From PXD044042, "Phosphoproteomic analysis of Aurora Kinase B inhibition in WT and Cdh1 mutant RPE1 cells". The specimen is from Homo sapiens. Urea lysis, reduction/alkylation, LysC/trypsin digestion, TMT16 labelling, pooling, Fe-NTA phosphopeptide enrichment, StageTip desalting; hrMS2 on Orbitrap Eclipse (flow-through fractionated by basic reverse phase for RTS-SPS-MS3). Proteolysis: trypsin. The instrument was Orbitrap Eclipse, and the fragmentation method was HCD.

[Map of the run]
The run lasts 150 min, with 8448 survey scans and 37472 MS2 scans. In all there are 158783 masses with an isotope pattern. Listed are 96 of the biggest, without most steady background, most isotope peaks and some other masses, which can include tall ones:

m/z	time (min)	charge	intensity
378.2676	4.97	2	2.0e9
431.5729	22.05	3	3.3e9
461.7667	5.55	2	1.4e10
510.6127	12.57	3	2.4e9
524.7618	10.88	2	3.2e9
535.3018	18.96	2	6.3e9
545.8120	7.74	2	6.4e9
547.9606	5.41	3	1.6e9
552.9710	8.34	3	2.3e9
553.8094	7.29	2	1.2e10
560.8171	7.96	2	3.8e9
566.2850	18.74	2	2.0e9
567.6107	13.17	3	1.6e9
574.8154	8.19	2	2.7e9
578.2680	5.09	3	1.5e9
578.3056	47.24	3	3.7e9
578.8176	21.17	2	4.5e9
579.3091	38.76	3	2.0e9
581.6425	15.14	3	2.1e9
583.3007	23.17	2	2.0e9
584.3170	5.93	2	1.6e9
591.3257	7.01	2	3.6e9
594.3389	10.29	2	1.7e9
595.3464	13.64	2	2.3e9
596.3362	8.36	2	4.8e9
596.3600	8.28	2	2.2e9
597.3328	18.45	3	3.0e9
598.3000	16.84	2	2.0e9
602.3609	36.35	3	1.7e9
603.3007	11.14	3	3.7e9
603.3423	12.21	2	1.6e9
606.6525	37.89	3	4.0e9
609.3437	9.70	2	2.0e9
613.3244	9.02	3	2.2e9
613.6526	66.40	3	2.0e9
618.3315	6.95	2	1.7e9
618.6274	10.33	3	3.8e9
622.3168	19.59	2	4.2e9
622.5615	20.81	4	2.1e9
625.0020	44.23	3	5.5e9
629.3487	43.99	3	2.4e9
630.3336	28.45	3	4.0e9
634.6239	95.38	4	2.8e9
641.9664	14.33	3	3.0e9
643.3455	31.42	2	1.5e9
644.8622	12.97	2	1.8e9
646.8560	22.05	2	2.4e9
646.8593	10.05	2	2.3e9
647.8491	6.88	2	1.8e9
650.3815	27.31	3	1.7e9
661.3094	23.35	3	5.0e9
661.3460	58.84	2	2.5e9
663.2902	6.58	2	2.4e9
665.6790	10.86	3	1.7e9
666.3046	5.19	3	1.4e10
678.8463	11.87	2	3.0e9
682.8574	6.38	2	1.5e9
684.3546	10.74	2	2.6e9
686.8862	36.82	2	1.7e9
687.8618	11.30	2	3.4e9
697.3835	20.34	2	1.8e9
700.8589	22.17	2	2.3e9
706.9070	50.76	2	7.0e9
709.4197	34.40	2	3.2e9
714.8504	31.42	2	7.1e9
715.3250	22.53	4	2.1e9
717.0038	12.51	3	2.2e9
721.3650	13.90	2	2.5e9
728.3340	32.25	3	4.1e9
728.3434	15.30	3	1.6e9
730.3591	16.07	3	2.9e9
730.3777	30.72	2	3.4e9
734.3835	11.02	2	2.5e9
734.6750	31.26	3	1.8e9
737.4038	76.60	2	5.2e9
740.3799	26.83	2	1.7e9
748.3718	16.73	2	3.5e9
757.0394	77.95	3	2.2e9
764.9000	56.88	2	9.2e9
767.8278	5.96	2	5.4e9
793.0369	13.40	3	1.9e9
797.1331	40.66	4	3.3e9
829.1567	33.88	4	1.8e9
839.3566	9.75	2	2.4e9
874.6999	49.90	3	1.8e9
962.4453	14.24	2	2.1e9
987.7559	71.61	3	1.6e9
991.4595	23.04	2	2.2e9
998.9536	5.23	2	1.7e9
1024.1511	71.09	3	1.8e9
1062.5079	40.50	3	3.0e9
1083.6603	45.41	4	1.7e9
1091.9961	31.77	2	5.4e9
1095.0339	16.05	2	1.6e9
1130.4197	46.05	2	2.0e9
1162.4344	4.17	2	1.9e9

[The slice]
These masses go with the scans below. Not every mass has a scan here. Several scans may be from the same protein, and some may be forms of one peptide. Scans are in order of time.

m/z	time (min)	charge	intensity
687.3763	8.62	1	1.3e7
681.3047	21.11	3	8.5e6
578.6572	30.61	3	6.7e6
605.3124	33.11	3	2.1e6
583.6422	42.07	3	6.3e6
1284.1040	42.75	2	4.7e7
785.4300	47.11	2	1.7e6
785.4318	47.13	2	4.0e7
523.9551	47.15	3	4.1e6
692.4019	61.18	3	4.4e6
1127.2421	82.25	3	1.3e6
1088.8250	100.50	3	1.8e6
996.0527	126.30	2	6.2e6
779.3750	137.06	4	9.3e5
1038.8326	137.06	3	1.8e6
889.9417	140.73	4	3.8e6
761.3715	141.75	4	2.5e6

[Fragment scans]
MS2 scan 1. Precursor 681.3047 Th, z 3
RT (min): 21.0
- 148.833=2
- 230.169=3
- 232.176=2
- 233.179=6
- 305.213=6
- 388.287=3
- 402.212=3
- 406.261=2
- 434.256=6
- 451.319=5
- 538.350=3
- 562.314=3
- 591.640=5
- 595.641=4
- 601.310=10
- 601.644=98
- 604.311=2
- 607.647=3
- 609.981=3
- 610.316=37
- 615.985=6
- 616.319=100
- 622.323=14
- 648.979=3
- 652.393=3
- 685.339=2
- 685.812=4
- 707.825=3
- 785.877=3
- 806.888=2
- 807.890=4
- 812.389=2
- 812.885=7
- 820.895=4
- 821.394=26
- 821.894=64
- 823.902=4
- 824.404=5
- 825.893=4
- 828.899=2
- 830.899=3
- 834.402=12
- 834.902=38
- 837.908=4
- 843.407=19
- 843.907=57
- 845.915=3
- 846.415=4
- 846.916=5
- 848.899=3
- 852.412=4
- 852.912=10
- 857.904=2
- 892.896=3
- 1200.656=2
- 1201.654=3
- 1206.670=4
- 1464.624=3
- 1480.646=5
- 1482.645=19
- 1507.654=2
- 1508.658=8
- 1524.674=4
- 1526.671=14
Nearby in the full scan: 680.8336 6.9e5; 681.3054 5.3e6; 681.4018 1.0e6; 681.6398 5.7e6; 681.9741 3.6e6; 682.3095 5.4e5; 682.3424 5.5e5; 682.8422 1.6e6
Call: no reliable match

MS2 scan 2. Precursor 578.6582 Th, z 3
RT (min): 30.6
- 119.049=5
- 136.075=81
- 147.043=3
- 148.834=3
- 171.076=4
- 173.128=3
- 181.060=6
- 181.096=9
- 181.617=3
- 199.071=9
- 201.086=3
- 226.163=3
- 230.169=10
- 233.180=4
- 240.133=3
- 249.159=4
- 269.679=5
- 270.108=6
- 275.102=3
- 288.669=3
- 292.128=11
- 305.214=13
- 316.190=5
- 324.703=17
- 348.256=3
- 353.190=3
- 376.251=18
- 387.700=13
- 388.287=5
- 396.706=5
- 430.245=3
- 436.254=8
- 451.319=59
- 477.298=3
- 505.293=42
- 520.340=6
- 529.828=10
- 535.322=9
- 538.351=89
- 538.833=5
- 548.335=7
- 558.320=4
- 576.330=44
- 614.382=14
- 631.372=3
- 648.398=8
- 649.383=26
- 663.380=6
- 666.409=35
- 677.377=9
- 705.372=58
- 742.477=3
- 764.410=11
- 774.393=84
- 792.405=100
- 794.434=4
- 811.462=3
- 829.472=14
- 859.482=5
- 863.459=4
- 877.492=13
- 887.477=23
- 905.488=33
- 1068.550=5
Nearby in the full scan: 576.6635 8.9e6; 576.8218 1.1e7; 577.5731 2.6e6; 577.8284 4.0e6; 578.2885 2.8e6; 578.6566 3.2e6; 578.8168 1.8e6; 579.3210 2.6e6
Call: [TMTpro]-AEAESLYQSK[TMTpro], 0.99
From: Keratin, type II cytoskeletal 1 (KRT1, P04264) (or a close relative), a common contaminant
Peak identities:
ion	m/z
imm Y	136.08
internal EA	201.09
y1 2+	226.16
y2 2+	269.68
internal YQ	292.13
whole tag	305.21
y3-H2O 2+	324.70
a1	348.26
b1	376.25
y1	451.32
a2	477.30
b2	505.29
y2-H2O	520.34
y2	538.35
a3	548.34
b3-H2O	558.32
b3	576.33
y3-H2O	648.40
y3-NH3	649.38
y3	666.41
a4	677.38
b4	705.37
a5	764.41
b5-H2O	774.39
b5	792.41
y4-H2O	811.46
y4	829.47
a6	877.49
b6-H2O	887.48
b6	905.49
b7	1068.55

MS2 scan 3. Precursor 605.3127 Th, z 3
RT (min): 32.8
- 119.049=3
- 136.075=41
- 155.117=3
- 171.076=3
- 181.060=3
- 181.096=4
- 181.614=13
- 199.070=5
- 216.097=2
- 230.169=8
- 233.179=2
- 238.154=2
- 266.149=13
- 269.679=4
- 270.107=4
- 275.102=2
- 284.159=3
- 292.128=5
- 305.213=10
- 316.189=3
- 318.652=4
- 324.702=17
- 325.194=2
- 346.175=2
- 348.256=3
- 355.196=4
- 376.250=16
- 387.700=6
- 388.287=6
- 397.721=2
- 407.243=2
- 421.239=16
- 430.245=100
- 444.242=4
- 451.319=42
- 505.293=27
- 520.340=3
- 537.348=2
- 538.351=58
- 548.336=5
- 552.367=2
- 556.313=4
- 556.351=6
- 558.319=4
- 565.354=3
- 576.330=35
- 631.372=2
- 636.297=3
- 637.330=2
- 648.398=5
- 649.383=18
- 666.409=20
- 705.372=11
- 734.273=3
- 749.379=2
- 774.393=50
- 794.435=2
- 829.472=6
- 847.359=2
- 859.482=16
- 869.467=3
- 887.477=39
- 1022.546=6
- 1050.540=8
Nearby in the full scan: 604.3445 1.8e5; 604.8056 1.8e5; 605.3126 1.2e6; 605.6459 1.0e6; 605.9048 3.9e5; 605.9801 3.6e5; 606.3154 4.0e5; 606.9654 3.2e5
Against scan 2, the neutral mass is about 79.96 Da heavier. Recurring here: scan 2's b2, b3, b4, y1, y2, y2 2+, y3 and y4.
Call: [TMTpro]-AEAES[Phospho]LYQSK[TMTpro], 0.99
From: Keratin, type II cytoskeletal 1 (KRT1, P04264) (or a close relative), a common contaminant
Peak identities:
ion	m/z
imm Y	136.08
internal QS	216.10
y2 2+	269.68
internal YQ	292.13
whole tag	305.21
y3-H2O 2+	324.70
y3-NH3 2+	325.19
a1	348.26
b1	376.25
y1	451.32
b2	505.29
y2-H2O	520.34
y2	538.35
a3	548.34
b3-H2O	558.32
b3	576.33
y3-H2O	648.40
y3-NH3	649.38
y3	666.41
b4	705.37
b5-H3PO4	774.39
y4	829.47
b6-H3PO4	887.48
b7-H3PO4	1050.54

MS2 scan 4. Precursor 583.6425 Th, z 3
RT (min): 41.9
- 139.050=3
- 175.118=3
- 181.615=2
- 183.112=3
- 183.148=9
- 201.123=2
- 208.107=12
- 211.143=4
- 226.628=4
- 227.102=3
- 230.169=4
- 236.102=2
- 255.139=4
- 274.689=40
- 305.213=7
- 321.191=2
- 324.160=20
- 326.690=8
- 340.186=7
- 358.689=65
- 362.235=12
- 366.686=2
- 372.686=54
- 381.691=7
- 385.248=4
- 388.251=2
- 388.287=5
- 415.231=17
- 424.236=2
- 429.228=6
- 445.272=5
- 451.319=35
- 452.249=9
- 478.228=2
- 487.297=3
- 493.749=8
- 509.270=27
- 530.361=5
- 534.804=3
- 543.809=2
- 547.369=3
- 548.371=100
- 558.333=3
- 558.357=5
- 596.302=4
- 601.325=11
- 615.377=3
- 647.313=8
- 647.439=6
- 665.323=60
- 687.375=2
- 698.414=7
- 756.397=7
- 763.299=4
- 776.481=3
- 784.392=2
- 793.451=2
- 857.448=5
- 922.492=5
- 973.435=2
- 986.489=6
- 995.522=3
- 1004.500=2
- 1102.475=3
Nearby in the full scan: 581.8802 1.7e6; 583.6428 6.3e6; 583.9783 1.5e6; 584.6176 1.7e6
Call: [TMTpro]-M[Oxidation]GSS[Phospho]PLEVPK[TMTpro], 0.98
From: Phosphatidylinositol-3,5-bisphosphate 3-phosphatase MTMR14 (MTMR14, Q8NCE2)
Peak identities:
ion	m/z
internal PL-CO	183.15
internal PL	211.14
y2 2+	274.69
whole tag	305.21
internal PLE	340.19
b2-CH4SO	445.27
y1	451.32
b1	452.25
b2	509.27
y2-H2O	530.36
y2	548.37
b3	596.30
y3	647.44
b4-H3PO4	665.32
b4	763.30
y4	776.48
b6	973.44
b7-H3PO4	1004.50
b7	1102.48

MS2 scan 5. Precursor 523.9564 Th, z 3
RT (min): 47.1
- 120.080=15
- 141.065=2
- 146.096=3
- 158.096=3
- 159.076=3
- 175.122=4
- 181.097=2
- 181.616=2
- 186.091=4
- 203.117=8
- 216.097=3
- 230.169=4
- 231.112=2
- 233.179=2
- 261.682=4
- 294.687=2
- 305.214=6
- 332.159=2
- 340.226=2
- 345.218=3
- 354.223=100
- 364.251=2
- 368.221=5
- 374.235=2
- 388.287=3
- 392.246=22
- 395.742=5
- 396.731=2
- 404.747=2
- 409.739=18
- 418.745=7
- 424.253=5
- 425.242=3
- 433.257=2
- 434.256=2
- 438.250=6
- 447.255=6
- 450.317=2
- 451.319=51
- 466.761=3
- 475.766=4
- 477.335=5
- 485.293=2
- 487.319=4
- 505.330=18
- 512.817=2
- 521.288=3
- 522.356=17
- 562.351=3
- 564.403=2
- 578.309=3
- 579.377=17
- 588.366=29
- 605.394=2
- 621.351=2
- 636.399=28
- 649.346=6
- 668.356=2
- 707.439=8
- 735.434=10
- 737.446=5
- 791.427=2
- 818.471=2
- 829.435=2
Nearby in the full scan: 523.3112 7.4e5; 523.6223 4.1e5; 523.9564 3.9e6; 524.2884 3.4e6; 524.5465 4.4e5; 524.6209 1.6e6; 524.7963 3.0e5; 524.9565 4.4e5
Call: [TMTpro]-SLT[Phospho]FTGGAK[TMTpro], 0.99
From: Ras association domain-containing protein 8 (RASSF8, Q8NHQ8)
Peak identities:
ion	m/z
imm F	120.08
internal TG-H2O	141.07
internal TG	159.08
internal TGG	216.10
y2 2+	261.68
whole tag	305.21
a1	364.25
b1	392.25
y1	451.32
a2	477.34
b2-H2O	487.32
b2	505.33
y2	522.36
y3-NH3	562.35
y3	579.38
b3-H3PO4	588.37
y4	636.40
b4-H3PO4	735.43
y5	737.45

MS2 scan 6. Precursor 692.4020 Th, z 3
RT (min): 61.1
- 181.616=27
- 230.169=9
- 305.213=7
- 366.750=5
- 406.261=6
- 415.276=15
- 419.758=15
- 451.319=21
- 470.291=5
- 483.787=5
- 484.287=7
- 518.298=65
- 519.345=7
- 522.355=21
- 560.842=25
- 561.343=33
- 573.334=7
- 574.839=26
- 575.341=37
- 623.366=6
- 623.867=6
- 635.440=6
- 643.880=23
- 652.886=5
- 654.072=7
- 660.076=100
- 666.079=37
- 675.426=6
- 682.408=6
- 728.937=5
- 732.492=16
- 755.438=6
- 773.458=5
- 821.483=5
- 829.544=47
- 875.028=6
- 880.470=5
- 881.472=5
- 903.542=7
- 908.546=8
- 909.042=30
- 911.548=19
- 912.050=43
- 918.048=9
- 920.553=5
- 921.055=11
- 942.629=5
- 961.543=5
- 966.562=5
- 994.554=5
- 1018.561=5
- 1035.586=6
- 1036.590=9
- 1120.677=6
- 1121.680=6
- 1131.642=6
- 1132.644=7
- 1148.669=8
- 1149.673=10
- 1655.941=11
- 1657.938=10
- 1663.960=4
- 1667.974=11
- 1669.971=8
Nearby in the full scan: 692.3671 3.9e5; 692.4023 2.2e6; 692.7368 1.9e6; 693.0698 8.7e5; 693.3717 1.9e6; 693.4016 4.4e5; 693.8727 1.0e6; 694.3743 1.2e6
Call: [TMTpro]-TLYRQS[Phospho]LPPLAK[TMTpro], 0.99
From: Ras association domain-containing protein 8 (RASSF8, Q8NHQ8)
Peak identities:
ion	m/z
whole tag	305.21
y4 2+	366.75
b1	406.26
y5 2+	415.28
b4 2+	419.76
y1	451.32
b5 2+	483.79
b6-H3PO4 2+	518.30
b2	519.35
y2	522.36
b7-H3PO4 2+	574.84
b7-H3PO4 2+ M+1	575.34
b8-H3PO4 2+	623.37
b8-H3PO4 2+ M+1	623.87
y3	635.44
b3	682.41
y4	732.49
b4-NH3	821.48
y5	829.54
y6	942.63
b5	966.56
b6-H3PO4	1035.59
b7-H3PO4	1148.67
b7-H3PO4 M+1	1149.67

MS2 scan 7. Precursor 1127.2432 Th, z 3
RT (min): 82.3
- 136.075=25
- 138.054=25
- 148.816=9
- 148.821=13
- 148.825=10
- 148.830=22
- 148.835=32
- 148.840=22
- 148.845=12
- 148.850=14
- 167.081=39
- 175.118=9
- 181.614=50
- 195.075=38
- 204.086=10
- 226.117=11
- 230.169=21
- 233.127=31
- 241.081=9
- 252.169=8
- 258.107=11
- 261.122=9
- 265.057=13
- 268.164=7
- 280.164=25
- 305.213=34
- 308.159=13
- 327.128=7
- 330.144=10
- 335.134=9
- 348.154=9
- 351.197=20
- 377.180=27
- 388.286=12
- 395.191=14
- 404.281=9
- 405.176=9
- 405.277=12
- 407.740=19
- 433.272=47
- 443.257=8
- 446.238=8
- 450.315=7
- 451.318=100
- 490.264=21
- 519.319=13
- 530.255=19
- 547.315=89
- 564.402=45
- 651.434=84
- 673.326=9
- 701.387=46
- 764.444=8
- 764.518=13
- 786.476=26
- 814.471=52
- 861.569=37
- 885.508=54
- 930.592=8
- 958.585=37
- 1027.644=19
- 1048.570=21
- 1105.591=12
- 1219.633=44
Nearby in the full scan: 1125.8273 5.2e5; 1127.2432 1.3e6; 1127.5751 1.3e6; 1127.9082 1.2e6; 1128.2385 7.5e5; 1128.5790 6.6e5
Call: [TMTpro]-QNPGLAYGNPYSGIQESSSPS[Phospho]PLSIK[TMTpro], 0.95
From: Calcium-binding and coiled-coil domain-containing protein 2 (CALCOCO2, Q13137)
Peak identities:
ion	m/z
imm Y	136.08
internal PY-CO	233.13
internal QE	258.11
internal PY	261.12
internal PS[Phospho]	265.06
internal PGL	268.16
whole tag	305.21
internal PYS-H2O	330.14
internal YGN	335.13
internal PYS	348.15
internal PYSG	405.18
a1	405.28
b1	433.27
y1	451.32
a2	519.32
b2	547.32
y2	564.40
y3	651.43
b4	701.39
y4	764.52
a5	786.48
b5	814.47
y5	861.57
b6	885.51
y6-H3PO4	930.59
y7-H3PO4	1027.64
b7	1048.57
b8	1105.59
b9	1219.63

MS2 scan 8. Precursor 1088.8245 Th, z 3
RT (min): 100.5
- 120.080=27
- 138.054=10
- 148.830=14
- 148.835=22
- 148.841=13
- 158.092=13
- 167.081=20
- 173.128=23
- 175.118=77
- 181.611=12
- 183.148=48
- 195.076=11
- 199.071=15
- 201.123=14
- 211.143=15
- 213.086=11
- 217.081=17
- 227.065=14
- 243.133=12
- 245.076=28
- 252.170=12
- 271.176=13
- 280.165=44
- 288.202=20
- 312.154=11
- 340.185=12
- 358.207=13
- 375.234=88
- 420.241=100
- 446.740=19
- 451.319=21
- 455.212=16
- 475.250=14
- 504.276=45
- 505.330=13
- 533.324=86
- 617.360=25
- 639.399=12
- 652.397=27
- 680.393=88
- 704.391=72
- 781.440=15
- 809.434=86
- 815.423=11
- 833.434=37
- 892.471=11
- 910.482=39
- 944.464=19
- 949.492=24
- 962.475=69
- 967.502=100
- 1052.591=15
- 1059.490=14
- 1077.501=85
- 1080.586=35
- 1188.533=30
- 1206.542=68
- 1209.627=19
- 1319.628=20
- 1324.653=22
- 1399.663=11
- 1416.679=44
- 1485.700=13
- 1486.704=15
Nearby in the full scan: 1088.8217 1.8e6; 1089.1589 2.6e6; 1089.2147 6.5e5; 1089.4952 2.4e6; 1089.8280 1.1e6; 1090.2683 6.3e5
Call: [TMTpro]-DLFETGLEDENNS[Phospho]PLEDEESLESIR, 0.99
From: Claspin (CLSPN, Q9HAW4)
Peak identities:
ion	m/z
imm F	120.08
y1-NH3	158.09
internal SL-CO	173.13
y1	175.12
internal PL-CO	183.15
internal ES-H2O	199.07
internal SL	201.12
internal PL	211.14
internal ES	217.08
internal ED-H2O	227.07
internal LE	243.13
internal ED	245.08
y2-NH3	271.18
y2	288.20
internal PLE	340.19
y3-NH3	358.21
y3	375.23
b1	420.24
internal PLED	455.21
y4	504.28
a2	505.33
b2	533.32
y5	617.36
a3	652.40
b3	680.39
y6	704.39
a4	781.44
b4	809.43
y7-H2O	815.42
y7	833.43
b5-H2O	892.47
b5	910.48
y8-H2O	944.46
b6-H2O	949.49
y8	962.48
b6	967.50
a7	1052.59
y9-H2O	1059.49
y9	1077.50
b7	1080.59
y10-H2O	1188.53
y10	1206.54
b8	1209.63
y11	1319.63
b9	1324.65
y12-NH3	1399.66
y12	1416.68
y13-H3PO4	1485.70
y13-H3PO4 M+1	1486.70

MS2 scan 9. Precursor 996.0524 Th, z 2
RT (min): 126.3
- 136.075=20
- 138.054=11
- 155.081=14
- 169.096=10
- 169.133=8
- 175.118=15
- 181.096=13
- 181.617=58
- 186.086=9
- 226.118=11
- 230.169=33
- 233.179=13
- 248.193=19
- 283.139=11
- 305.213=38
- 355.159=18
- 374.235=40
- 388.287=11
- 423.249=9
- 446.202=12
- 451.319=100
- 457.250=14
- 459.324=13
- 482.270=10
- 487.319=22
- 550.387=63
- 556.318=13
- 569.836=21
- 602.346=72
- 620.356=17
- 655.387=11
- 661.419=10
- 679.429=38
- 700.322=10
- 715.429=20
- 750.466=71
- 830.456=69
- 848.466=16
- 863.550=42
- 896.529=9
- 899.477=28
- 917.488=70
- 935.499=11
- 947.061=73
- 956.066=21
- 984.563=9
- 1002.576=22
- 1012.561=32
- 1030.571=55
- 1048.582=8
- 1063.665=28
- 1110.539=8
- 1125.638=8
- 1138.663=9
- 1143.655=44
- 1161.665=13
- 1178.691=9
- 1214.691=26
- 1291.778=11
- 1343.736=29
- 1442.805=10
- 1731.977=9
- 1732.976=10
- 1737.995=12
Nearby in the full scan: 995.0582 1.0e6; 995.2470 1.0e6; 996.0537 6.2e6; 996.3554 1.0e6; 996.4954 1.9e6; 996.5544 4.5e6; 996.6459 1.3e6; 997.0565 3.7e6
Call: [TMTpro]-S[Phospho]LDLDSIIAEVK[TMTpro], 0.99
From: Keratin, type II cytoskeletal 1 (KRT1, P04264) (or a close relative), a common contaminant
Peak identities:
ion	m/z
whole tag	305.21
y1	451.32
b2-H3PO4	487.32
y2	550.39
b3-H3PO4	602.35
y3-H2O	661.42
y3	679.43
b3	700.32
b4-H3PO4	715.43
y4	750.47
b5-H3PO4	830.46
y5	863.55
b6-H3PO4	917.49
prec-H3PO4 2+	947.06
b7-H3PO4	1030.57
y7	1063.67
b7-H2O	1110.54
b8-H3PO4	1143.66
y8-NH3	1161.67
y8	1178.69
b9-H3PO4	1214.69
y9	1291.78
b10-H3PO4	1343.74
b11-H3PO4	1442.81

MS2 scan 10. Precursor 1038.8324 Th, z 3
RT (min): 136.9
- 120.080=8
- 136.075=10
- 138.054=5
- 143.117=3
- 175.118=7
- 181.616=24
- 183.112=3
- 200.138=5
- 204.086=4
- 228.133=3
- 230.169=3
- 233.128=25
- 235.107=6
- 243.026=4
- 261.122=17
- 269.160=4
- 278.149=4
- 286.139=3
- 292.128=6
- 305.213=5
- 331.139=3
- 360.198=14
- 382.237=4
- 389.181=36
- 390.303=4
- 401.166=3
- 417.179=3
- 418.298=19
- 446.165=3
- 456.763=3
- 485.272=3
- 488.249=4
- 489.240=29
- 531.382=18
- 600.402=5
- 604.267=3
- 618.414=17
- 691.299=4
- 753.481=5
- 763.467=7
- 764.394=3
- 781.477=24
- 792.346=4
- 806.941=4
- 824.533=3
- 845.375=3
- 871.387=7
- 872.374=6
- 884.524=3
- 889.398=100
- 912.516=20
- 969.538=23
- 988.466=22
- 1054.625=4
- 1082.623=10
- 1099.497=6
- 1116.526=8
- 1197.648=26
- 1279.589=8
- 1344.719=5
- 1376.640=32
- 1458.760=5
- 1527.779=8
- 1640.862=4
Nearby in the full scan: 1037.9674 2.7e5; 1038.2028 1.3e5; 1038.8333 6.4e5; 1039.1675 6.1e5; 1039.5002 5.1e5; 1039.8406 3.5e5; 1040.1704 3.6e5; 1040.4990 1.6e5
Call: [TMTpro]-LLSYMGLDFNS[Phospho]LPYQVPTSDEGGAR, 0.99
From: Calcium-binding and coiled-coil domain-containing protein 2 (CALCOCO2, Q13137)
Peak identities:
ion	m/z
imm F	120.08
imm Y	136.08
y1	175.12
internal QV-CO	200.14
internal QV	228.13
internal PY-CO	233.13
internal PY	261.12
internal GLD	286.14
internal YQ	292.13
whole tag	305.21
y4	360.20
internal PYQ	389.18
a1	390.30
internal PTSD	401.17
internal MGLD	417.18
b1	418.30
internal PYQV	488.25
y5	489.24
b2	531.38
b3-H2O	600.40
y6	604.27
b3	618.41
y7	691.30
a4	753.48
b4-H2O	763.47
b4	781.48
y8	792.35
y9-H2O	871.39
y9-NH3	872.37
a5	884.52
y9	889.40
b5	912.52
b6	969.54
y10	988.47
a7	1054.63
b7	1082.62
y11-NH3	1099.50
y11	1116.53
b8	1197.65
y12	1279.59
b9	1344.72
y13	1376.64
b10	1458.76
b11-H3PO4	1527.78
b12-H3PO4	1640.86

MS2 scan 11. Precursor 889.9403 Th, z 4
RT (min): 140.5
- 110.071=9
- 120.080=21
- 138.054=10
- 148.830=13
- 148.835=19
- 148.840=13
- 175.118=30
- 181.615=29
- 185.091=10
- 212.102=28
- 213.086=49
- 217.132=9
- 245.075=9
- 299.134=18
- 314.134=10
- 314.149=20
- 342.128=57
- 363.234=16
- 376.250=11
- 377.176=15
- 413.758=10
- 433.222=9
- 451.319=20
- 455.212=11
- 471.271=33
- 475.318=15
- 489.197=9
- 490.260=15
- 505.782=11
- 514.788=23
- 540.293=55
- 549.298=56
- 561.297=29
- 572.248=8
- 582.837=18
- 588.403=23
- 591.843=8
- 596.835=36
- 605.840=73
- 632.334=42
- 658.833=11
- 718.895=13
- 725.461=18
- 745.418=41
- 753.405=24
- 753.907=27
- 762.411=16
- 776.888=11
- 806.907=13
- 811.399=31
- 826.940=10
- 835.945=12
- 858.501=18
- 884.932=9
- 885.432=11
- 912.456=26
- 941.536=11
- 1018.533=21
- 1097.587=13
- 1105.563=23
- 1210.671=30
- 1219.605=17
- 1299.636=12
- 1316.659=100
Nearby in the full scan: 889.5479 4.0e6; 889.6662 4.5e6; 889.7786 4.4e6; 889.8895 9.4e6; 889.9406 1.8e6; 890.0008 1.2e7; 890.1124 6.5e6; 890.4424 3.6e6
Call: [TMTpro]-AVLHTDS[Phospho]SLPFSFPDELPNSC[Carbamidomethyl]LLAALSDR, 0.65; or [TMTpro]-AVLHTDSS[Phospho]LPFSFPDELPNSC[Carbamidomethyl]LLAALSDR, 0.35
The site of the modification is ambiguous.
From: Phosphatidylinositol-3,5-bisphosphate 3-phosphatase MTMR14 (MTMR14, Q8NCE2)
Peak identities, assuming the first:
ion	m/z
imm H	110.07
imm F	120.08
y1	175.12
internal PD-CO	185.09
internal PN	212.10
internal PD	213.09
internal DE	245.08
internal PNS	299.13
internal PDE	342.13
b4 2+	363.23
b1	376.25
y3	377.18
b5 2+	413.76
internal PDEL	455.21
b6 2+	471.27
b2	475.32
internal FPDE	489.20
y4	490.26
b7-H3PO4 2+	505.78
b8-H3PO4 2+	549.30
y5	561.30
internal PNSC[Carbamidomethyl]L	572.25
b3	588.40
b9-H3PO4 2+	605.84
y6	632.33
y12 2+	658.83
b4	725.46
y7	745.42
b11 2+	776.89
b12-H2O 2+	811.40
y8	858.50
b13-H2O 2+	884.93
prec-H2O 4+	885.43
b6	941.54
y9	1018.53
b8-H3PO4	1097.59
y10	1105.56
b9-H3PO4	1210.67
y11	1219.61
y12-NH3	1299.64
y12	1316.66

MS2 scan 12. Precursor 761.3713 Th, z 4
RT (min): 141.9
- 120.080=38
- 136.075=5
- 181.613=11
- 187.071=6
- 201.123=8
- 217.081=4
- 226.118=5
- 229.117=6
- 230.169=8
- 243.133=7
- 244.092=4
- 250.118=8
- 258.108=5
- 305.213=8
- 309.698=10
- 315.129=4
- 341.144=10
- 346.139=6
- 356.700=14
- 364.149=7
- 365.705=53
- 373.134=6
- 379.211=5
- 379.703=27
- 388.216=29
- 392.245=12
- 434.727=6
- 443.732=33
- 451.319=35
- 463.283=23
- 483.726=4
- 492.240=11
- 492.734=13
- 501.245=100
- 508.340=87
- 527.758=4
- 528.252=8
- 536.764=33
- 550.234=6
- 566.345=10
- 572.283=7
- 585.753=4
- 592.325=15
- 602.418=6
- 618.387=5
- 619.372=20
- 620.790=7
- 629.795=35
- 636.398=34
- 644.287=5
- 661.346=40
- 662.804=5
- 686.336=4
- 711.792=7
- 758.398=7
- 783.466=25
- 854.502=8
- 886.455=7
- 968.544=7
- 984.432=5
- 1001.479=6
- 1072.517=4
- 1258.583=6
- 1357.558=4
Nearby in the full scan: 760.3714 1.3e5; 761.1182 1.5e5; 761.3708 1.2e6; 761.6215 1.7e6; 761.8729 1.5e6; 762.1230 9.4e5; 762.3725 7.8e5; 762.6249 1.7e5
Call: [TMTpro]-SAES[Phospho]PQDAADLFTDLENAFQGK[TMTpro], 0.99
From: Gamma-tubulin complex component 3 (TUBGCP3, Q96CW5)
Peak identities:
ion	m/z
imm F	120.08
internal DAA	258.11
whole tag	305.21
internal QDA	315.13
internal PQD	341.14
internal FTD-H2O	346.14
internal FTD	364.15
internal DAAD	373.13
b1	392.25
y1	451.32
b2	463.28
y2	508.34
b3	592.33
y3-H2O	618.39
y3-NH3	619.37
y3	636.40
b4-H3PO4	661.35
b5-H3PO4	758.40
y4	783.47
y5	854.50
b6-H3PO4	886.46
y6	968.54
b6	984.43
b7-H3PO4	1001.48
b8-H3PO4	1072.52
b10-H3PO4	1258.58

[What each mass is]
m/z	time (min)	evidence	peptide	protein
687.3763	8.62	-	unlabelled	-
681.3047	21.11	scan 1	unlabelled	-
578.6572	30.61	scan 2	[TMTpro]-AEAESLYQSK[TMTpro]	KRT1 (or a close relative), a contaminant
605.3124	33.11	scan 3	[TMTpro]-AEAES[Phospho]LYQSK[TMTpro]	KRT1 (or a close relative), a contaminant
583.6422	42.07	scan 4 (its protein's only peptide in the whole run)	[TMTpro]-M[Oxidation]GSS[Phospho]PLEVPK[TMTpro]	MTMR14 (rests on one peptide)
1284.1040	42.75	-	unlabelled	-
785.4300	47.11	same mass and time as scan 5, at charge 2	[TMTpro]-SLT[Phospho]FTGGAK[TMTpro]	RASSF8
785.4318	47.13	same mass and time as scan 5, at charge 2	[TMTpro]-SLT[Phospho]FTGGAK[TMTpro]	RASSF8
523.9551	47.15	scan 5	[TMTpro]-SLT[Phospho]FTGGAK[TMTpro]	RASSF8
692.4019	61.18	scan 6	[TMTpro]-TLYRQS[Phospho]LPPLAK[TMTpro]	RASSF8
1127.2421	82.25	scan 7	[TMTpro]-QNPGLAYGNPYSGIQESSSPS[Phospho]PLSIK[TMTpro]	CALCOCO2
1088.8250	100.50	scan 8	[TMTpro]-DLFETGLEDENNS[Phospho]PLEDEESLESIR	CLSPN
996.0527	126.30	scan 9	[TMTpro]-S[Phospho]LDLDSIIAEVK[TMTpro]	KRT1 (or a close relative), a contaminant
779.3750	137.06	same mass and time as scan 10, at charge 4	[TMTpro]-LLSYMGLDFNS[Phospho]LPYQVPTSDEGGAR	CALCOCO2
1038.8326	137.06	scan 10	[TMTpro]-LLSYMGLDFNS[Phospho]LPYQVPTSDEGGAR	CALCOCO2
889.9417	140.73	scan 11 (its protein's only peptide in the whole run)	[TMTpro]-AVLHTDS[Phospho]SLPFSFPDELPNSC[Carbamidomethyl]LLAALSDR (site uncertain)	MTMR14 (rests on one peptide)
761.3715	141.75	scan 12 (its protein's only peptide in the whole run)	[TMTpro]-SAES[Phospho]PQDAADLFTDLENAFQGK[TMTpro]	TUBGCP3 (rests on one peptide)

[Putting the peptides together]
- Scans 2, 3 and 9: 2 peptides of Keratin, type II cytoskeletal 1 (KRT1, P04264), a common contaminant. These scans cover residues 344-355 and 367-376 of its 644 residues.
- Scans 4 and 11: 2 peptides of Phosphatidylinositol-3,5-bisphosphate 3-phosphatase MTMR14 (MTMR14, Q8NCE2). These scans cover residues 527-536 and 569-597 of its 650 residues.
- Scans 5 and 6: 2 peptides of Ras association domain-containing protein 8 (RASSF8, Q8NHQ8). These scans cover residues 100-111 and 129-137 of its 419 residues.
- Scans 7 and 10: 2 peptides of Calcium-binding and coiled-coil domain-containing protein 2 (CALCOCO2, Q13137). These scans cover residues 345-395 of its 446 residues.